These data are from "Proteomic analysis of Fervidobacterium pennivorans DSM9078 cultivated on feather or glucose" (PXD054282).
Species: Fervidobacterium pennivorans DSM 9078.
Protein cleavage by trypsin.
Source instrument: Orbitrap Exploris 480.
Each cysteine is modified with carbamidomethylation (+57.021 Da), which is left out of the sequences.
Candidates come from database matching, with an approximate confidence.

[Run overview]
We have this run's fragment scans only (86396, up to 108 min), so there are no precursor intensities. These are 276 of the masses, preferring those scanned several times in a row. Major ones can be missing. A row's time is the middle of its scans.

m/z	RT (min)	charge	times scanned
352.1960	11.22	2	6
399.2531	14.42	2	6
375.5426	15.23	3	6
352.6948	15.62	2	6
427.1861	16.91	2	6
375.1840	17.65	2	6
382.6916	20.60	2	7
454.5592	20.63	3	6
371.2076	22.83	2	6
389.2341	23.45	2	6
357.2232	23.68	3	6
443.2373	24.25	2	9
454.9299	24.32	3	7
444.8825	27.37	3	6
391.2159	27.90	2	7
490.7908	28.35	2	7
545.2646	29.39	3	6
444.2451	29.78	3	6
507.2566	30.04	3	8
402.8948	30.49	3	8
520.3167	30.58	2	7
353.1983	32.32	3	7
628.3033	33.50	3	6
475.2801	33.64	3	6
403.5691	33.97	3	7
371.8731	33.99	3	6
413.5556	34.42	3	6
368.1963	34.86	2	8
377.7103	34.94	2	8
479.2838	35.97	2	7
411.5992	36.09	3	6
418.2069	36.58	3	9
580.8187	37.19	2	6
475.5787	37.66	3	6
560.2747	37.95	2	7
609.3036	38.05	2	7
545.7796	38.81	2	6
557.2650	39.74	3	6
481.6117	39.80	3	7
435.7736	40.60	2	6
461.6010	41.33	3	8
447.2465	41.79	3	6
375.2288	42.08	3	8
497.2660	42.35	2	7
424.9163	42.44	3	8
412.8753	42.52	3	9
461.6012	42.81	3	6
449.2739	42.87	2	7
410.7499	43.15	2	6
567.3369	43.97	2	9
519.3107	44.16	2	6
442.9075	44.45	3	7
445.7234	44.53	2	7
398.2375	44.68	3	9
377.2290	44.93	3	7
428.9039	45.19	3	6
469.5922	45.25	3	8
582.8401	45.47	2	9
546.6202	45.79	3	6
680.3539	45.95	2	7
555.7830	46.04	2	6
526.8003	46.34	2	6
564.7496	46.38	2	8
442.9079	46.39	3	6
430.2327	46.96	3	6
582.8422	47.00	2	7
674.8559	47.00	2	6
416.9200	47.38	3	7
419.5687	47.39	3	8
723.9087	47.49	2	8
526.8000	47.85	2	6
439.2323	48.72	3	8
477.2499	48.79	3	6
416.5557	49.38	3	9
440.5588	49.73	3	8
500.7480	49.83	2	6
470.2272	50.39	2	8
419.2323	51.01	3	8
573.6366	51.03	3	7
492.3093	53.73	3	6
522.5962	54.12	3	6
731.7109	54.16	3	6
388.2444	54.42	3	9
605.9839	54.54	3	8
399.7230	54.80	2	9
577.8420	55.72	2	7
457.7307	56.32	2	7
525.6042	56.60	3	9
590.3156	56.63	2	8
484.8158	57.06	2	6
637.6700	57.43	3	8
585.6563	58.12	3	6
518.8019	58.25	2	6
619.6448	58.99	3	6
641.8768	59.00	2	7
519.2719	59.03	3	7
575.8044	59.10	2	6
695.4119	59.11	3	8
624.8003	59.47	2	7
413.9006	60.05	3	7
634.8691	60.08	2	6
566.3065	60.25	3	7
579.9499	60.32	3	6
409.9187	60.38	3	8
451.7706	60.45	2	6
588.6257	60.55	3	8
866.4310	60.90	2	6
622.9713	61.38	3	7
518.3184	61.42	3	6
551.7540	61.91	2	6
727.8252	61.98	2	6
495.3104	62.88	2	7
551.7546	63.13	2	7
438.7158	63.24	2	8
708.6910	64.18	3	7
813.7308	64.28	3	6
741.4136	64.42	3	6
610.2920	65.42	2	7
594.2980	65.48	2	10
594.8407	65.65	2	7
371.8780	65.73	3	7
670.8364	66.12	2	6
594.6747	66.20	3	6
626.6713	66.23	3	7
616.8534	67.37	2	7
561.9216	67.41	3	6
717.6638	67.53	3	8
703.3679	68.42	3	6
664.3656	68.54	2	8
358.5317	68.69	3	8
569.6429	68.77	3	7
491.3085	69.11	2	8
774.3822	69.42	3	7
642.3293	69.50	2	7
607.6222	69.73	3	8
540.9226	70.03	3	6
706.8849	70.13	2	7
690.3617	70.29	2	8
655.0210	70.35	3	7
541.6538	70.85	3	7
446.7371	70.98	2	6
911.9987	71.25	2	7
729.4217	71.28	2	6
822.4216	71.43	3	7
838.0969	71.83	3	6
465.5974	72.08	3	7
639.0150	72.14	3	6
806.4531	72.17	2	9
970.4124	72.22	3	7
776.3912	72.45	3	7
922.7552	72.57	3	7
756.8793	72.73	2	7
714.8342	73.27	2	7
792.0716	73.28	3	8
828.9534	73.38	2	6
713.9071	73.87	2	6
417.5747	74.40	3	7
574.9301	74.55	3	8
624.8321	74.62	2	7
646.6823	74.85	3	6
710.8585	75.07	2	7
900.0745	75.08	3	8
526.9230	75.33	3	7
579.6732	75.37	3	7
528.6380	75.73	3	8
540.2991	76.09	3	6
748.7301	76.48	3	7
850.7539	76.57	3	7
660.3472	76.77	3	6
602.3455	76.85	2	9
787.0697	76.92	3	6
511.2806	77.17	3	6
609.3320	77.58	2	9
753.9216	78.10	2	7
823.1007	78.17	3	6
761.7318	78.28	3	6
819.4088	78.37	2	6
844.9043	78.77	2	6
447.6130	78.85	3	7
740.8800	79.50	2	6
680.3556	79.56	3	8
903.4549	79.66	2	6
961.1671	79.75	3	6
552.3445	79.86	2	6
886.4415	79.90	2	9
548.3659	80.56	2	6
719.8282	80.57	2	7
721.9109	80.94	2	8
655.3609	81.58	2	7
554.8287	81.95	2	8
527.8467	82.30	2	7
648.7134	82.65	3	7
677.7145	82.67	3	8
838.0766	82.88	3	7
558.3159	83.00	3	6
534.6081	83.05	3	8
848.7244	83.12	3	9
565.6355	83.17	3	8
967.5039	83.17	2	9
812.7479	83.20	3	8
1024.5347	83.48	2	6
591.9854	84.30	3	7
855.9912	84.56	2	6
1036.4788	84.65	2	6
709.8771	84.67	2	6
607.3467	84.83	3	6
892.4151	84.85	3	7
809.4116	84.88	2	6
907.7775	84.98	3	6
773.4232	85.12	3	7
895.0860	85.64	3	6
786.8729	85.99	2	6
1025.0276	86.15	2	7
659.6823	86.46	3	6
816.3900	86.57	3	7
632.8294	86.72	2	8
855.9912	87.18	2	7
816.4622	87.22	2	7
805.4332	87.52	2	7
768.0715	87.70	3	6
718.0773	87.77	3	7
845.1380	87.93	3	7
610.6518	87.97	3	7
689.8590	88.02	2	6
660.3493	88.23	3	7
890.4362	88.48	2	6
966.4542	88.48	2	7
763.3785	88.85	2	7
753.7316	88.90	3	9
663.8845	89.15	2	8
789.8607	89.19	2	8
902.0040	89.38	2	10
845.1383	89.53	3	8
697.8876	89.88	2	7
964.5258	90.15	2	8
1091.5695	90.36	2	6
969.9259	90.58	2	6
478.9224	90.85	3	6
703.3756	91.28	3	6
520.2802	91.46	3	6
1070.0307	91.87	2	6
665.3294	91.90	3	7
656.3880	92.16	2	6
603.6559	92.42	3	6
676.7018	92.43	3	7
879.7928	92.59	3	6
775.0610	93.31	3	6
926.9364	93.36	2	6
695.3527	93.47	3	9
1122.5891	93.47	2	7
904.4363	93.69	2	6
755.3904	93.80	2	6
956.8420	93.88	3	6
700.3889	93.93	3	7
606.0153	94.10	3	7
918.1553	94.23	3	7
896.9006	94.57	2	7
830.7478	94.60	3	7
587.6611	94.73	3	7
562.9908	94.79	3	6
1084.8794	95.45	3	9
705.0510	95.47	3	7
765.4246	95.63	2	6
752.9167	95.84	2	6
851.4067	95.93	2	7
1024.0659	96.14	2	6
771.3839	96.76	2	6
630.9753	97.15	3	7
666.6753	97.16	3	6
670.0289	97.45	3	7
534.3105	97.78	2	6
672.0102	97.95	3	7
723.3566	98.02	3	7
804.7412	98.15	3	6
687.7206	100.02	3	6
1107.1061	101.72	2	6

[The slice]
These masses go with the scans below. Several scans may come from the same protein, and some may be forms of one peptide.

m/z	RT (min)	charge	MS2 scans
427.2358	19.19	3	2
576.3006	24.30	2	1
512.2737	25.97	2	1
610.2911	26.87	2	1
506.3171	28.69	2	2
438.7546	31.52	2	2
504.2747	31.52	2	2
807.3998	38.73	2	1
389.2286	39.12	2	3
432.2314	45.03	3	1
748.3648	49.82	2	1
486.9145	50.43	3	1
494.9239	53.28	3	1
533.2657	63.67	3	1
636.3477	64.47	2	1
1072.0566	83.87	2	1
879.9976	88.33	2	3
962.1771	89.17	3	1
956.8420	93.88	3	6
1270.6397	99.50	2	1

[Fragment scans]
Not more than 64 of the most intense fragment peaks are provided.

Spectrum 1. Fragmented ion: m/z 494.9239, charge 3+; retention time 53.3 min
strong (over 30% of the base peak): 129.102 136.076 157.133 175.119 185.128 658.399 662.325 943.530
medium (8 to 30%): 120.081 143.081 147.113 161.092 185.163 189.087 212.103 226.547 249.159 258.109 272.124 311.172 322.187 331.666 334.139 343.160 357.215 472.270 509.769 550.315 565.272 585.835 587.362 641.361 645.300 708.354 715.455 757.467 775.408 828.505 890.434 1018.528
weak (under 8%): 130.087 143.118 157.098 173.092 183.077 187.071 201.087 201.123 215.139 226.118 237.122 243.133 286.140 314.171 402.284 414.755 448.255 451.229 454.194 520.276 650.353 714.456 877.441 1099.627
Interpreted peaks: imm(F) = 120.081, imm(Y) = 136.076, a2 = 161.092, y1 = 175.119, b2 = 189.087, y3^2 = 226.118, y2 = 322.187, y5^2 = 331.666, b3-H2O = 334.139, int(IKD) = 357.215, y3 = 451.229, y8^2 = 509.769, int(YIKD) = 520.276, y4 = 565.272, y5-NH3 = 645.300, y5 = 662.325, b6 = 708.354, y6 = 775.408, y7 = 890.434, y8 = 1018.528
Sequence: STYIKDIPNEFR
Reliability: confident, 99%

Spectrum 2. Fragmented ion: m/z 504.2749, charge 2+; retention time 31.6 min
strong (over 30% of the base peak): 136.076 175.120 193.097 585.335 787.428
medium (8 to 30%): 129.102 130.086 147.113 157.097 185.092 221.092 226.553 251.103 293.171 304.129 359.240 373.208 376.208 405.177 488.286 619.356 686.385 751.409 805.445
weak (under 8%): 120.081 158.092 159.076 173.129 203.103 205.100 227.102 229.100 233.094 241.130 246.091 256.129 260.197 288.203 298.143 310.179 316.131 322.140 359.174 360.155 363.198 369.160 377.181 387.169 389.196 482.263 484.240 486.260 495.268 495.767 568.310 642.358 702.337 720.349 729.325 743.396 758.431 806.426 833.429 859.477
Interpreted peaks: imm(F) = 120.081, y1-NH3 = 158.092, y1 = 175.120, a2 = 205.100, b2 = 233.094, y2 = 288.203, y5^2 = 310.179, b3 = 389.196, precursor-H2O^2 = 495.268, precursor-NH3^2 = 495.767, y5 = 619.356, b6-H2O = 702.337, b6 = 720.349, y6-NH3 = 758.431, b7 = 833.429, y7-NH3 = 859.477
Sequence: MTRPFSIR
Reliability: confident, 98%

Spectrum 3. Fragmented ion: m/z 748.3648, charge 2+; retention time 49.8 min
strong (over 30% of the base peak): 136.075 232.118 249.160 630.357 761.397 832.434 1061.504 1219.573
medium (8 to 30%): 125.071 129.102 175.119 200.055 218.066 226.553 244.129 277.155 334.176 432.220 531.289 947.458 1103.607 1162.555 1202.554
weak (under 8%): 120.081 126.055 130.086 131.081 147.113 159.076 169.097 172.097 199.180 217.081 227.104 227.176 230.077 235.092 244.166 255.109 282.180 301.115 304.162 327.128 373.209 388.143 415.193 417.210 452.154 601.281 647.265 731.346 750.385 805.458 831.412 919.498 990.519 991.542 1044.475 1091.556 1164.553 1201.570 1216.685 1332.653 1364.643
Interpreted peaks: int(GT-CO) = 131.081, imm(Y) = 136.075, int(GT) = 159.076, y1 = 175.119, int(ND) = 230.077, a2 = 249.160, b2 = 277.155, int(NDA) = 301.115, y2 = 304.162, b3 = 334.176, int(GTND) = 388.143, y3-NH3 = 415.193, b4-H2O = 417.210, y3 = 432.220, y4 = 531.289, y11-H2O^2 = 601.281, y5 = 630.357, b6-NH3 = 647.265, y6 = 761.397, y7 = 832.434, y8 = 947.458, y9-NH3 = 1044.475, y9 = 1061.504, y10 = 1162.555, y11-H2O = 1201.570, y11-NH3 = 1202.554, y11 = 1219.573, y12 = 1332.653
Sequence: YLGTNDAMVVQER
Reliability: confident, 99%

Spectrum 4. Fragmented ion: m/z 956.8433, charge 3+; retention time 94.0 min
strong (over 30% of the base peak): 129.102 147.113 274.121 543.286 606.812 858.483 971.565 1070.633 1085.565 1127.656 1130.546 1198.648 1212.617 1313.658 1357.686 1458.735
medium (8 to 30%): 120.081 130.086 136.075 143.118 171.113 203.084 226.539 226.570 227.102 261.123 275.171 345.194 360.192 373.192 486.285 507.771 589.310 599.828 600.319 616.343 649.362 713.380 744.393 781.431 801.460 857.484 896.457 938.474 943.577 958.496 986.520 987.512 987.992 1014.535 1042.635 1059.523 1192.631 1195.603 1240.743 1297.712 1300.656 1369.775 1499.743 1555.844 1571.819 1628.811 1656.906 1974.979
Interpreted peaks: imm(F) = 120.081, y1-H2O = 129.102, y1-NH3 = 130.086, imm(Y) = 136.075, int(AV-CO) = 143.118, y1 = 147.113, int(AV) = 171.113, b2 = 203.084, b3 = 274.121, a4 = 345.194, y3-NH3 = 360.192, b4 = 373.192, b10^2 = 507.771, b11^2 = 543.286, b12^2 = 599.828, b13^2 = 649.362, y6 = 781.431, y7 = 896.457, b10 = 1014.535, y8 = 1059.523, b11 = 1085.565, y9 = 1130.546, b12 = 1198.648, b13 = 1297.712, y11 = 1300.656, y12 = 1357.686, y13 = 1458.735, y14 = 1571.819
Sequence: MAAVLKGEVDAIVLTGGLAYDKEFMVK
Reliability: confident, 99%
Likely co-fragmented peptide: LRFGDVIGIVGIEGETPEELQNNIQK, 3+, precursor 956.84. Ions: y2 = 275.171, b5 = 589.310, y5 = 616.343, b7 = 801.460, y7 = 857.484, b8 = 858.483, b9 = 971.565, y8 = 986.520, b10 = 1070.633, b11 = 1127.656, y10 = 1212.617, b12 = 1240.743, b13 = 1369.775, b15 = 1555.844

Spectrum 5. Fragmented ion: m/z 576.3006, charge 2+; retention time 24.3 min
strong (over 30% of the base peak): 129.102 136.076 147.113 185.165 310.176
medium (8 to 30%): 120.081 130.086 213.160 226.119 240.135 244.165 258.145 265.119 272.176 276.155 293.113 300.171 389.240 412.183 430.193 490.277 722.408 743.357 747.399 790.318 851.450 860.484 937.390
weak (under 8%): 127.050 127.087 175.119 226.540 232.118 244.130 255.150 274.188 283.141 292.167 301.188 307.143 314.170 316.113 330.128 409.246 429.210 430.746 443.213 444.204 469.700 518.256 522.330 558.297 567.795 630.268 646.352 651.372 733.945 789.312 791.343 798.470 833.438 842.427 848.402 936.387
Interpreted peaks: y1-H2O = 129.102, y1-NH3 = 130.086, imm(Y) = 136.076, y1 = 147.113, b3-H2O = 283.141, y2-H2O = 292.167, y2 = 310.176, int(AEL) = 314.170, int(EAE) = 330.128, y3 = 409.246, b4-H2O = 412.183, b4 = 430.193, int(EAEL) = 443.213, y8^2 = 490.277, y4 = 522.330, b6 = 630.268, y5 = 651.372, y6 = 722.408, b7 = 743.357, y7-H2O = 833.438, b8 = 842.427, y7 = 851.450
Sequence: GDKEAELVYK
Reliability: confident, 99%

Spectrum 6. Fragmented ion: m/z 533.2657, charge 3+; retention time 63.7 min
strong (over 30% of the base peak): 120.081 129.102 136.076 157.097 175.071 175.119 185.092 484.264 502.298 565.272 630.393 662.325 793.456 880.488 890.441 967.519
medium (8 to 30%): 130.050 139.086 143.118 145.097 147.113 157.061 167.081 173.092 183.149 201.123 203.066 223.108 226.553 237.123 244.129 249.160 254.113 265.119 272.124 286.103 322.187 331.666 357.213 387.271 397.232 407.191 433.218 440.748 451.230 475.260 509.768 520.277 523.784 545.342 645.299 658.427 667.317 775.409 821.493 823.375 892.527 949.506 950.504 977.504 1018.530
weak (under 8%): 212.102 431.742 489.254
Relative to scan 1, this peptide measures about 115.03 Da heavier. The peaks in common include scan 1's y3, y4, y5, y5^2, y6, y7, y8 and y8^2. Moved by the same mass: scan 1's b6 to 823.375 (b7 here).
Interpreted peaks: imm(F) = 120.081, imm(Y) = 136.076, a2 = 175.071, y1 = 175.119, b2 = 203.066, b3-H2O = 286.103, y2 = 322.187, y5^2 = 331.666, int(IKD) = 357.213, y3-H2O = 433.218, y3 = 451.230, y8^2 = 509.768, int(YIKD) = 520.277, y4 = 565.272, y5-NH3 = 645.299, y5 = 662.325, y6 = 775.409, b7 = 823.375, y7 = 890.441, y8 = 1018.530
Sequence: DSTYIKDIPNEFR
Reliability: confident, 99%

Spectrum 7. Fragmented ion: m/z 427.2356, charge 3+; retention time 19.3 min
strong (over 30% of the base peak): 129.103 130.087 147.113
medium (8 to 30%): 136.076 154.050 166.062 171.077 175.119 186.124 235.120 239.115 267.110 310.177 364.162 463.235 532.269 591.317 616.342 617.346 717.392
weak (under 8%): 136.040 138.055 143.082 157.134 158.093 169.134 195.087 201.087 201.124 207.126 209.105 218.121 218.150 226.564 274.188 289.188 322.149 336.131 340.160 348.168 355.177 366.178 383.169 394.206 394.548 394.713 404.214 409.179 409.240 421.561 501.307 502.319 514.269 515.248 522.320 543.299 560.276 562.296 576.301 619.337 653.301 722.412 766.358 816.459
Compared with scan 5, this peptide measures about 128.10 Da heavier. The peaks in common include scan 5's y1, y2 and y6.
Interpreted peaks: y1-H2O = 129.103, y1-NH3 = 130.087, imm(Y) = 136.076, y1 = 147.113, b2 = 186.124, y2 = 310.177, precursor-NH3^3 = 421.561, y10^2 = 576.301, y6 = 722.412
Sequence: KGDKEAELVYK
Reliability: confident, 99%

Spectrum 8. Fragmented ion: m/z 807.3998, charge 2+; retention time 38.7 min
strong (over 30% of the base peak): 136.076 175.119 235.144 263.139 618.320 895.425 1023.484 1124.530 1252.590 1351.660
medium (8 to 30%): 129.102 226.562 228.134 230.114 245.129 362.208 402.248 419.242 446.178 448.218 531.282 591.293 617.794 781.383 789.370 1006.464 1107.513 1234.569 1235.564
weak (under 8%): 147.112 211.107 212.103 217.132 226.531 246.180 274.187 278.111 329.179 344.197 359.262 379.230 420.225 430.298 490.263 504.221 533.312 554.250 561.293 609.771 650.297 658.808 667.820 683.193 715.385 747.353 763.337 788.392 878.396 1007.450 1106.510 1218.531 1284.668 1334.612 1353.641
Interpreted peaks: imm(Y) = 136.076, y1 = 175.119, int(QT-H2O) = 212.103, int(VQ) = 228.134, int(QT) = 230.114, a2 = 235.144, b2-H2O = 245.129, b2 = 263.139, y2 = 274.187, int(NY) = 278.111, int(VQT) = 329.179, b3-H2O = 344.197, b3 = 362.208, y3 = 402.248, y7^2 = 448.218, b4 = 490.263, y10-H2O^2 = 617.794, y5 = 618.320, y11-NH3^2 = 667.820, y6 = 781.383, y7-NH3 = 878.396, y7 = 895.425, y8-NH3 = 1006.464, y8 = 1023.484, y9-NH3 = 1107.513, y9 = 1124.530, y10-H2O = 1234.569, y10-NH3 = 1235.564, y10 = 1252.590, y11 = 1351.660
Sequence: YVVQTQNYSEQVR
Reliability: confident, 99%

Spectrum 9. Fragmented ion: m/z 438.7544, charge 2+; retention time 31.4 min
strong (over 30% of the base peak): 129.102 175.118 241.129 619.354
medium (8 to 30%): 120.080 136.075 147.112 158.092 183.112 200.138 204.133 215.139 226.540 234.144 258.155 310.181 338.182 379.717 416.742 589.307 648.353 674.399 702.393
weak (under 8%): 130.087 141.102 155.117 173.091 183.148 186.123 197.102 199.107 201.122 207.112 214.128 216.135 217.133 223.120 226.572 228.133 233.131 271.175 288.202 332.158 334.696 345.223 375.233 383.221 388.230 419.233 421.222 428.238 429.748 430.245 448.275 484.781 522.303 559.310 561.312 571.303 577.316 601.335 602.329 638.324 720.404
Relative to scan 2, this peptide measures about 131.04 Da lighter. Shared peaks include scan 2's y1, y2, y5 and y5^2. Moved by the same mass: that scan's b3 to 258.155 (b2 here), b6 to 589.307 (b5 here), b7 to 702.393 (b6 here).
Interpreted peaks: imm(F) = 120.080, y1-NH3 = 158.092, y1 = 175.118, int(SI-H2O) = 183.112, int(SI) = 201.122, b2-NH3 = 241.129, b2 = 258.155, y2-NH3 = 271.175, y2 = 288.202, y5^2 = 310.181, int(PFS) = 332.158, b3-NH3 = 338.182, y3 = 375.233, y6-NH3^2 = 379.717, y6^2 = 388.230, precursor-H2O^2 = 429.748, precursor-NH3^2 = 430.245, y4 = 522.303, a5 = 561.312, b5 = 589.307, y5-NH3 = 602.329, y5 = 619.354, a6 = 674.399, b6 = 702.393
Sequence: TRPFSIR
Reliability: confident, 99%

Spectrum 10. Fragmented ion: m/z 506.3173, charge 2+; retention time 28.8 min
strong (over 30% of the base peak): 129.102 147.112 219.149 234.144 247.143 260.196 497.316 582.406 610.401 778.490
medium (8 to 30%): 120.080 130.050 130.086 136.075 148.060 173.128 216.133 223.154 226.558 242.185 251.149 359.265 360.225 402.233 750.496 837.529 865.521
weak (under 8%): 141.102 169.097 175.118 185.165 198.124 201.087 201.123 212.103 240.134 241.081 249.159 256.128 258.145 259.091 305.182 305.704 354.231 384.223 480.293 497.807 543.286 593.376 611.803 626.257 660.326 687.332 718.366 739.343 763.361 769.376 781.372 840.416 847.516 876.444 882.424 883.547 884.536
Interpreted peaks: y1-H2O = 129.102, y1-NH3 = 130.086, y1 = 147.112, y2-H2O = 216.133, y2 = 234.144, int(PAS) = 256.128, y3 = 305.182, b5^2 = 305.704, b6^2 = 354.231, y4-H2O = 384.223, y4 = 402.233, b4-NH3 = 480.293, b4 = 497.316, precursor-NH3^2 = 497.807, a5 = 582.406, b5-NH3 = 593.376, b5 = 610.401, a7 = 750.496, b7 = 778.490, a8 = 837.529, b8-H2O = 847.516, b8 = 865.521
Sequence: RIINIPASK
Reliability: confident, 99%
Likely co-fragmented peptide: HLMDELQK, 2+, precursor 507.26. Ions: b2 = 251.149, b5 = 626.257, b6 = 739.343, y6 = 763.361, y7 = 876.444

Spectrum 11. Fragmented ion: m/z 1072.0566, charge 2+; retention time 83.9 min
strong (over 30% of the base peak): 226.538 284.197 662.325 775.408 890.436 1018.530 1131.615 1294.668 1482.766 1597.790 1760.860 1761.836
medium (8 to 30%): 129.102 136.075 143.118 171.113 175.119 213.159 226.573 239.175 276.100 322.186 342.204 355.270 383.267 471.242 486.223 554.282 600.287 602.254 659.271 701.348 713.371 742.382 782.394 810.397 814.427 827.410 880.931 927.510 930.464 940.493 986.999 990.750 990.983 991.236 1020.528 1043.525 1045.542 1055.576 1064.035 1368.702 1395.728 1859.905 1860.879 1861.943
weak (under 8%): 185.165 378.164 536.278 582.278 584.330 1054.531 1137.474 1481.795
Relative to scan 6, the neutral mass is about 545.32 Da heavier. Recurring here: that scan's y1, y2, y5, y6, y7 and y8. Shifted by that mass: scan 6's b7 to 1368.702 (b12 here).
Interpreted peaks: imm(Y) = 136.075, a2 = 143.118, b2 = 171.113, y1 = 175.119, int(IV-CO) = 185.165, int(IV) = 213.159, b3 = 284.197, y2 = 322.186, a4 = 355.270, int(VYD) = 378.164, b4 = 383.267, y5 = 662.325, y6 = 775.408, y14^2 = 880.931, y7 = 890.436, y15^2 = 930.464, y16^2 = 986.999, y8 = 1018.530, y9 = 1131.615, y10 = 1294.668, b12 = 1368.702, y11 = 1395.728, b13 = 1481.795, y12 = 1482.766, y13 = 1597.790, y14 = 1760.860, y15 = 1859.905
Sequence: GIIVYDSTYIKDIPNEFR
Reliability: confident, 99%

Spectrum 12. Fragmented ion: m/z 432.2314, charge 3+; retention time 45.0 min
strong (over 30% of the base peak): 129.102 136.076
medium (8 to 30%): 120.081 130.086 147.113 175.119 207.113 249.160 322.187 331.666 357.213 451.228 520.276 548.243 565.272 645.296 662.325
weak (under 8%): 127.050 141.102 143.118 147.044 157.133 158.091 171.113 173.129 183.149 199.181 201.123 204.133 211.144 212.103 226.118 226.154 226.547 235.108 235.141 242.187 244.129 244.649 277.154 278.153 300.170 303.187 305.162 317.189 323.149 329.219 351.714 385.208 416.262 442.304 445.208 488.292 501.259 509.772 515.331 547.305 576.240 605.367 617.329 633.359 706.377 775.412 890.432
Against scan 1, this peptide measures about 188.08 Da lighter. Shared peaks include scan 1's y3, y3^2, y4, y5, y5^2, y6, y7 and y8^2. Moved by the same mass: that scan's b6 to 520.276 (b4 here).
Interpreted peaks: imm(F) = 120.081, imm(Y) = 136.076, y1-NH3 = 158.091, y1 = 175.119, int(IP-CO) = 183.149, int(IP) = 211.144, int(PN) = 212.103, y3^2 = 226.118, int(IK) = 242.187, int(KD) = 244.129, a2 = 249.160, b2 = 277.154, y2-NH3 = 305.162, y2 = 322.187, y5-NH3^2 = 323.149, y5^2 = 331.666, int(IKD) = 357.213, y3 = 451.228, y8-NH3^2 = 501.259, y8^2 = 509.772, b4 = 520.276, y4-NH3 = 548.243, y4 = 565.272, a5 = 605.367, b5 = 633.359, y5-NH3 = 645.296, y5 = 662.325, y6 = 775.412, y7 = 890.432
Sequence: YIKDIPNEFR
Reliability: confident, 99%

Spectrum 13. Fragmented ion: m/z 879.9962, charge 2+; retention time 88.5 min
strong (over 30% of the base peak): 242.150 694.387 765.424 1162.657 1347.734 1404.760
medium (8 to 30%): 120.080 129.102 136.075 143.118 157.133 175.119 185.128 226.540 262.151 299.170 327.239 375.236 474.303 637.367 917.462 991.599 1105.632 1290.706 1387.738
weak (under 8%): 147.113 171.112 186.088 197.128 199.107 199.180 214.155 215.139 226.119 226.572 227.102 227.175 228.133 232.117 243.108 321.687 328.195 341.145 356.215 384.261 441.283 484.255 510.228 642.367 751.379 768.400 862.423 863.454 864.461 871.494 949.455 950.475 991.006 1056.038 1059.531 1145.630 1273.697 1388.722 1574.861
Interpreted peaks: imm(Y) = 136.075, int(GI-CO) = 143.118, a2 = 157.133, int(GI) = 171.112, y1 = 175.119, b2 = 185.128, int(GQ) = 186.088, int(LL-CO) = 199.180, a3 = 214.155, int(LL) = 227.175, int(NL) = 228.133, b3 = 242.150, int(GGQ) = 243.108, y2 = 262.151, int(AGIG) = 299.170, y3 = 375.236, y4 = 474.303, y5 = 637.367, y6 = 694.387, b9-NH3 = 751.379, y7 = 765.424, b9 = 768.400, b10-NH3 = 864.461, y9 = 991.599, y10 = 1105.632, y11-NH3 = 1145.630, y11 = 1162.657, y12-NH3 = 1273.697, y12 = 1290.706, y13 = 1347.734, y14-NH3 = 1387.738, y14 = 1404.760, y16 = 1574.861
Sequence: IAGIGGQGNLLAGYVLSR
Reliability: confident, 99%

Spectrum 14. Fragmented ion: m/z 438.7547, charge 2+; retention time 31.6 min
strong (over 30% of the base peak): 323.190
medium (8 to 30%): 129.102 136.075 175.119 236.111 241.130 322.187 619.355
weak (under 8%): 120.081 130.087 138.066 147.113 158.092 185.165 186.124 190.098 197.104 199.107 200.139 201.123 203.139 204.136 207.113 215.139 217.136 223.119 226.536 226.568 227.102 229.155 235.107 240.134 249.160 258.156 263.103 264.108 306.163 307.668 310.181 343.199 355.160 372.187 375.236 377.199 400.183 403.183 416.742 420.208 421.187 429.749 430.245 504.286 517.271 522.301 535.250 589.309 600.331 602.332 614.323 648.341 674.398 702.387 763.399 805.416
Same precursor as scan 9 and at about the same time. The peaks in common include that scan's b2, b5, b6, y1, y3, y4, y5 and y5^2.
Interpreted peaks: imm(F) = 120.081, y1-NH3 = 158.092, y1 = 175.119, b2-NH3 = 241.130, b2 = 258.156, y5^2 = 310.181, y3 = 375.236, precursor-H2O^2 = 429.749, precursor-NH3^2 = 430.245, y4 = 522.301, b5 = 589.309, y5-NH3 = 602.332, y5 = 619.355, a6 = 674.398, b6 = 702.387
Sequence: TRPFSIR
Reliability: confident, 99%

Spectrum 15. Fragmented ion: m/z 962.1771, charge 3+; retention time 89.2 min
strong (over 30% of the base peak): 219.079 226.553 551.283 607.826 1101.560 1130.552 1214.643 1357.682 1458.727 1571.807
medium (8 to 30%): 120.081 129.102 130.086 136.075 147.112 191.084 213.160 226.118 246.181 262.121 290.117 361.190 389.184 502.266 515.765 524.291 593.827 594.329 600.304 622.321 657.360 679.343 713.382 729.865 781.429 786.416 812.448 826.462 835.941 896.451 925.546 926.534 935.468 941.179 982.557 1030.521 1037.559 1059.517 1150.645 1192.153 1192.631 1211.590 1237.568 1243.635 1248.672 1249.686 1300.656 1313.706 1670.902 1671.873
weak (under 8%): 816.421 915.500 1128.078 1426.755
Compared with scan 4, this peptide measures about 16.00 Da heavier. The peaks in common include that scan's y6, y7, y8, y9, y11, y12, y13 and y14. Moved by the same mass, divided by the ion's charge: scan 4's b2 to 219.079, b3 to 290.117, b4 to 389.184, b10 to 1030.521, b10^2 to 515.765.
Interpreted peaks: imm(F) = 120.081, y1-H2O = 129.102, y1-NH3 = 130.086, imm(Y) = 136.075, y1 = 147.112, a2 = 191.084, int(VL) = 213.160, b2 = 219.079, b3-CH4SO = 226.118, y2 = 246.181, a3 = 262.121, b3 = 290.117, a4 = 361.190, b4 = 389.184, b5 = 502.266, b10^2 = 515.765, y4 = 524.291, b11^2 = 551.283, b12^2 = 607.826, y10^2 = 622.321, b13^2 = 657.360, y12^2 = 679.343, y13^2 = 729.865, y6 = 781.429, y14^2 = 786.416, b17-H2O^2 = 812.448, b8 = 816.421, y15^2 = 835.941, y7 = 896.451, b9 = 915.500, b10 = 1030.521, b11-CH4SO = 1037.559, y8 = 1059.517, b11 = 1101.560, y21^2 = 1128.078, y9 = 1130.552, b12-CH4SO = 1150.645, b12 = 1214.643, y10 = 1243.635, y23^2 = 1248.672, y11 = 1300.656, b13 = 1313.706, y12 = 1357.682, y13 = 1458.727, y14 = 1571.807
Sequence: M(+15.99)AAVLKGEVDAIVLTGGLAYDKEFMVK
Reliability: confident, 99%

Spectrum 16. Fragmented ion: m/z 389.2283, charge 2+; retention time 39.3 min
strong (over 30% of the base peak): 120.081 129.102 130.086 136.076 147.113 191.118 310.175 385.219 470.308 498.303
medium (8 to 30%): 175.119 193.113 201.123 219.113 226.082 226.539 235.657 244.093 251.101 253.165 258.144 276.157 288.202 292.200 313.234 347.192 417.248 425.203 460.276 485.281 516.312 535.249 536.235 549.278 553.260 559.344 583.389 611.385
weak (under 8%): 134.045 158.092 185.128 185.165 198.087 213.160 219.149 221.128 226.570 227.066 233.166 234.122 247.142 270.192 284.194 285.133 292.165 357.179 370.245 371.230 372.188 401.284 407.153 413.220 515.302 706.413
Interpreted peaks: imm(F) = 120.081, y1-H2O = 129.102, y1-NH3 = 130.086, y1 = 147.113, a2 = 191.118, b2 = 219.113, y2-H2O = 258.144, y2 = 276.157, int(VLA) = 284.194, y3 = 347.192, y4 = 460.276, y5 = 559.344, y6 = 706.413
Sequence: AFVLAEK
Reliability: confident, 99%
Likely co-fragmented peptide: LRDLIQDYK, 3+, precursor 388.55. Ions: b2 = 270.192, y2 = 310.175, b3 = 385.219, y3 = 425.203, b4 = 498.303, y4 = 553.260, b5 = 611.385

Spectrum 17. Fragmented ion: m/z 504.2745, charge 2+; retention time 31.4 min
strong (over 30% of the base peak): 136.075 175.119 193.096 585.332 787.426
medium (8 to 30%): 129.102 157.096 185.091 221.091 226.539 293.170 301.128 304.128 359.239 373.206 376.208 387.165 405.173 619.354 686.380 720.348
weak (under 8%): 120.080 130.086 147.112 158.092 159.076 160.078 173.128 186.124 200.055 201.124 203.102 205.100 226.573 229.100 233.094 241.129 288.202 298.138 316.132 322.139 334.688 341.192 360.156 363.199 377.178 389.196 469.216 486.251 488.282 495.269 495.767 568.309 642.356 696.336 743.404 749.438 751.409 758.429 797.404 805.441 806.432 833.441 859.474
Same precursor as scan 2 and at about the same time. The peaks in common include scan 2's b2, b3, b6, b7, y1, y2 and y5.
Interpreted peaks: imm(F) = 120.080, y1-NH3 = 158.092, y1 = 175.119, a2 = 205.100, b2 = 233.094, y2 = 288.202, b3 = 389.196, b4-NH3 = 469.216, b4 = 486.251, precursor-H2O^2 = 495.269, precursor-NH3^2 = 495.767, y5 = 619.354, b6 = 720.348, y6-NH3 = 758.429, a7 = 805.441, b7 = 833.441, y7-NH3 = 859.474
Sequence: MTRPFSIR
Reliability: confident, 99%

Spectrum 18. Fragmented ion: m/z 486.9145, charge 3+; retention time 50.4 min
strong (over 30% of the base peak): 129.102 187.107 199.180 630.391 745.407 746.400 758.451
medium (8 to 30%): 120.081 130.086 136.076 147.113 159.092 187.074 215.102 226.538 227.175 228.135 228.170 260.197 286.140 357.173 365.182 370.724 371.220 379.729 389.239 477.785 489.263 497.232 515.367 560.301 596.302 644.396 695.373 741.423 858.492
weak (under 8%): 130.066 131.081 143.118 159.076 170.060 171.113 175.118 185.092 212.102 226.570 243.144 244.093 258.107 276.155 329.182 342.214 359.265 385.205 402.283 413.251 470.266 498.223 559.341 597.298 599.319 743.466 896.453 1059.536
Interpreted peaks: imm(F) = 120.081, y1-H2O = 129.102, y1-NH3 = 130.086, a2 = 131.081, imm(Y) = 136.076, y1 = 147.113, b2 = 159.076, y2-H2O = 228.170, b4 = 329.182, y7 = 896.453
Sequence: TGGLAYDKEFMVK
Reliability: leaning, 80%

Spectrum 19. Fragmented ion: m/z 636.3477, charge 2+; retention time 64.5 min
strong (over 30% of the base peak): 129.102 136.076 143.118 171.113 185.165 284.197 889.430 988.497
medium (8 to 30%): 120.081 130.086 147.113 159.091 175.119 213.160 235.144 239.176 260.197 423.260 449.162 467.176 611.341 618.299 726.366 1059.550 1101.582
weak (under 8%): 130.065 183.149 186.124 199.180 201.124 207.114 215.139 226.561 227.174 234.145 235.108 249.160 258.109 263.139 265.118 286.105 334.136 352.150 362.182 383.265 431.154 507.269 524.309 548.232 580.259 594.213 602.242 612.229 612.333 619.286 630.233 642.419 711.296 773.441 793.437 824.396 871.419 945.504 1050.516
Against scan 11, this peptide measures about 871.42 Da lighter. Recurring here: scan 11's b2, b3 and b4. Shifted by that mass: that scan's y8 to 147.113 (y1 here), y9 to 260.197 (y2 here), y10 to 423.260 (y3 here), y11 to 524.309 (y4 here), y12 to 611.341 (y5 here).
Interpreted peaks: y1-H2O = 129.102, y1-NH3 = 130.086, imm(Y) = 136.076, a2 = 143.118, y1 = 147.113, b2 = 171.113, int(IV-CO) = 185.165, int(II-CO) = 199.180, int(IV) = 213.160, int(II) = 227.174, int(VY-CO) = 235.144, y2 = 260.197, int(VY) = 263.139, int(TY) = 265.118, b3 = 284.197, int(STY) = 352.150, b4 = 383.265, y3 = 423.260, int(YDST) = 467.176, y4 = 524.309, y5 = 611.341, y6 = 726.366, y7-H2O = 871.419, y7 = 889.430, y8 = 988.497, y9 = 1101.582
Sequence: GIIVYDSTYIK
Reliability: confident, 99%

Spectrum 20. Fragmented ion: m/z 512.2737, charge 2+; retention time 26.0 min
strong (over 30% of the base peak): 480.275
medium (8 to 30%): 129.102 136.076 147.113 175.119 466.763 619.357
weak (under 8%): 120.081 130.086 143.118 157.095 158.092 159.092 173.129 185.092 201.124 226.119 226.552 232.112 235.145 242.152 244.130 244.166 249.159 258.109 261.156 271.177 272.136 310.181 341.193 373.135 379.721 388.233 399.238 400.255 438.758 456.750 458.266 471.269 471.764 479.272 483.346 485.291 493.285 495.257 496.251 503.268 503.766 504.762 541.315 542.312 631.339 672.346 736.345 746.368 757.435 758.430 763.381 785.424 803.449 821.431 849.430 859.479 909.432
Relative to scan 2, this peptide measures about 16.00 Da heavier. Recurring here: scan 2's y1, y5 and y5^2. Shifted by that mass: that scan's b6 to 736.345, b7 to 849.430.
Interpreted peaks: imm(F) = 120.081, y1-NH3 = 158.092, y1 = 175.119, b2-CH4SO = 185.092, y2-NH3 = 271.177, y5^2 = 310.181, b3-CH4SO = 341.193, y6-NH3^2 = 379.721, y6^2 = 388.233, y7^2 = 438.758, precursor-CH4SO^2 = 480.275, precursor-H2O^2 = 503.268, precursor-NH3^2 = 503.766, y5 = 619.357, b6-CH4SO = 672.346, b6 = 736.345, y6-NH3 = 758.430, a7 = 821.431, b7 = 849.430, y7-NH3 = 859.479
Sequence: M(+15.99)TRPFSIR
Reliability: confident, 99%

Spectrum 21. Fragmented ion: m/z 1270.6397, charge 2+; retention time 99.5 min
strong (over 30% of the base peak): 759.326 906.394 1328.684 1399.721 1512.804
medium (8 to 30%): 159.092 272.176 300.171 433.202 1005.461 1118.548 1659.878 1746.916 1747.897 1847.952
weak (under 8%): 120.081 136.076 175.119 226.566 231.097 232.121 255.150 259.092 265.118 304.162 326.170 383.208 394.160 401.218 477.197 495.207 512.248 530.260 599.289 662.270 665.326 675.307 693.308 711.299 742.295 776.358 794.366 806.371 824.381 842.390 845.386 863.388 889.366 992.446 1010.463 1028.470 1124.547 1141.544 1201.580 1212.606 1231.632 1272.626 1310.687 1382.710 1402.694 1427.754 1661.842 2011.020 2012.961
Interpreted peaks: imm(F) = 120.081, imm(Y) = 136.076, imm(W) = 159.092, y1 = 175.119, int(TE) = 231.097, int(EE) = 259.092, int(YT) = 265.118, a2 = 272.176, b2 = 300.171, y2 = 304.162, b3-H2O = 383.208, int(TEY) = 394.160, b3 = 401.218, y3 = 433.202, int(TEYT) = 495.207, b4-H2O = 512.248, b4 = 530.260, y6 = 662.270, b5-H2O = 675.307, y7-NH3 = 742.295, y7 = 759.326, b6-H2O = 776.358, b6 = 794.366, b7-H2O = 863.388, y8-NH3 = 889.366, y8 = 906.394, y9 = 1005.461, b8-H2O = 1010.463, b8 = 1028.470, y10 = 1118.548, y11 = 1231.632, y12 = 1328.684, y13 = 1399.721, y14 = 1512.804, y15 = 1659.878, y16 = 1746.916, y17 = 1847.952, y18 = 2011.020
Sequence: WLTEYTSFIAPILVFPGGDEER
Reliability: tentative, 50%
Alternatives: WLTEYTSFLAPILVFPGGDEER (tentative, 50%)
The I/L forms fit the peaks equally well.

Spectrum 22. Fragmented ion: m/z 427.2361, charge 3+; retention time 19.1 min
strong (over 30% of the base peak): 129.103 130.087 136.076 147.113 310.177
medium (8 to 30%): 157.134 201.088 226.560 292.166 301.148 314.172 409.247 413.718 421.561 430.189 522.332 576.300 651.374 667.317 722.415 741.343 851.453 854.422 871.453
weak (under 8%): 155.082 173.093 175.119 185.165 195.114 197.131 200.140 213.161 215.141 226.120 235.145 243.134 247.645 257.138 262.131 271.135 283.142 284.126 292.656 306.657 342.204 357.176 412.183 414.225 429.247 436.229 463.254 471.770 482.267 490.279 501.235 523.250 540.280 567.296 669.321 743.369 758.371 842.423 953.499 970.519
Same precursor as scan 7 and at about the same time. Recurring here: scan 7's y1, y2, y6 and y10^2.
Interpreted peaks: y1-H2O = 129.103, y1-NH3 = 130.087, imm(Y) = 136.076, y1 = 147.113, int(EA-CO) = 173.093, int(LV-CO) = 185.165, int(EA) = 201.088, int(LV) = 213.161, int(EL-CO) = 215.141, int(EL) = 243.134, b5-NH3^2 = 271.135, b3-H2O = 283.142, b3-NH3 = 284.126, y2-H2O = 292.166, b3 = 301.148, b6-NH3^2 = 306.657, y2 = 310.177, int(AEL) = 314.172, int(ELV) = 342.204, y3 = 409.247, precursor-NH3^3 = 421.561, b4 = 429.247, b8^2 = 436.229, y8^2 = 490.279, y4 = 522.332, b5-H2O = 540.280, b10^2 = 567.296, y10^2 = 576.300, y5 = 651.374, y6 = 722.415, b7-NH3 = 741.343, b7 = 758.371, y7 = 851.453, b8-NH3 = 854.422, b8 = 871.453, b9-NH3 = 953.499, b9 = 970.519
Sequence: KGDKEAELVYK
Reliability: confident, 99%

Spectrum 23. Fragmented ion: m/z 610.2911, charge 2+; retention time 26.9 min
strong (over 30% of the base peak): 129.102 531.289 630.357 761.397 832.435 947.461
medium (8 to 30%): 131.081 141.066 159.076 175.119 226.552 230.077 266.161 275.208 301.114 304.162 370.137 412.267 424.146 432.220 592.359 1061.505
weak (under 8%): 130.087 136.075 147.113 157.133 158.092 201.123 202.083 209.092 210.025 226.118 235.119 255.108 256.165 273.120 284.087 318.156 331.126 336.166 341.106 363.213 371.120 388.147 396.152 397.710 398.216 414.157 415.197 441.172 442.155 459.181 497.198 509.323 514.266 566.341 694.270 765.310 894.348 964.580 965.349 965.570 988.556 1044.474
Against scan 3, this peptide measures about 276.15 Da lighter. Recurring here: that scan's y2, y3, y4, y5, y6, y7, y8 and y9.
Interpreted peaks: a2 = 131.081, b2-H2O = 141.066, y1-NH3 = 158.092, b2 = 159.076, y1 = 175.119, int(ND-CO) = 202.083, int(ND) = 230.077, b3-H2O = 255.108, b3 = 273.120, int(NDA) = 301.114, y2 = 304.162, int(TND) = 331.126, b4-H2O = 370.137, b4-NH3 = 371.120, b4 = 388.147, y3-NH3 = 415.197, y3 = 432.220, b5-H2O = 441.172, b5-NH3 = 442.155, b5 = 459.181, y4-NH3 = 514.266, y4 = 531.289, y5 = 630.357, y6 = 761.397, y7 = 832.435, y8 = 947.461, y9-NH3 = 1044.474, y9 = 1061.505
Sequence: GTNDAMVVQER
Reliability: confident, 99%

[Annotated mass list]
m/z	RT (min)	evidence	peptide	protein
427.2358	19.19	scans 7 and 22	KGDKEAELVYK	buk
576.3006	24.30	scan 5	GDKEAELVYK	buk
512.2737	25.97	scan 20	M(+15.99)TRPFSIR	2-oxoacid:ferredoxin oxidoreductase, gamma subunit (H9UCJ4)
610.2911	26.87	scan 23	GTNDAMVVQER	buk
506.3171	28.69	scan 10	RIINIPASK	2-oxoacid:ferredoxin oxidoreductase, gamma subunit (H9UCJ4)
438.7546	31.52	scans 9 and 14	TRPFSIR	2-oxoacid:ferredoxin oxidoreductase, gamma subunit (H9UCJ4)
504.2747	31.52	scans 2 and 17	MTRPFSIR	2-oxoacid:ferredoxin oxidoreductase, gamma subunit (H9UCJ4)
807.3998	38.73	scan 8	YVVQTQNYSEQVR	2-oxoacid:ferredoxin oxidoreductase, gamma subunit (H9UCJ4)
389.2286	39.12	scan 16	AFVLAEK	2-oxoacid:ferredoxin oxidoreductase, gamma subunit (H9UCJ4)
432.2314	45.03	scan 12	YIKDIPNEFR	2-oxoacid:ferredoxin oxidoreductase, gamma subunit (H9UCJ4)
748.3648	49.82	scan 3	YLGTNDAMVVQER	buk
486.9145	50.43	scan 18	TGGLAYDKEFMVK (uncertain)	buk, if the peptide is right
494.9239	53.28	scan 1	STYIKDIPNEFR	2-oxoacid:ferredoxin oxidoreductase, gamma subunit (H9UCJ4)
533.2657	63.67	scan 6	DSTYIKDIPNEFR	2-oxoacid:ferredoxin oxidoreductase, gamma subunit (H9UCJ4)
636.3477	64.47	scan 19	GIIVYDSTYIK	2-oxoacid:ferredoxin oxidoreductase, gamma subunit (H9UCJ4)
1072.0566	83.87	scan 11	GIIVYDSTYIKDIPNEFR	2-oxoacid:ferredoxin oxidoreductase, gamma subunit (H9UCJ4)
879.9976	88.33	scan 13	IAGIGGQGNLLAGYVLSR	2-oxoacid:ferredoxin oxidoreductase, gamma subunit (H9UCJ4)
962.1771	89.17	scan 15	M(+15.99)AAVLKGEVDAIVLTGGLAYDKEFMVK	buk
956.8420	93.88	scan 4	MAAVLKGEVDAIVLTGGLAYDKEFMVK	buk
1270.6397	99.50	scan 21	WLTEYTSFIAPILVFPGGDEER (I or L uncertain)	buk

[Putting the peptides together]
- Scans 1, 2, 6, 8, 9, 10, 11, 12, 13, 14, 16, 17, 19 and 20: 11 peptides of 2-oxoacid:ferredoxin oxidoreductase, gamma subunit (Ferpe_1136, H9UCJ4). These scans cover residues 1-46, 90-107 and 112-120 of its 198 residues.
- Scans 3, 4, 5, 7, 15, 21, 22 and 23: 6 peptides of Probable butyrate kinase (buk, H9UAE4). These scans cover residues 249-261, 264-274 and 287-335 of its 361 residues. Scan 18 may belong here too.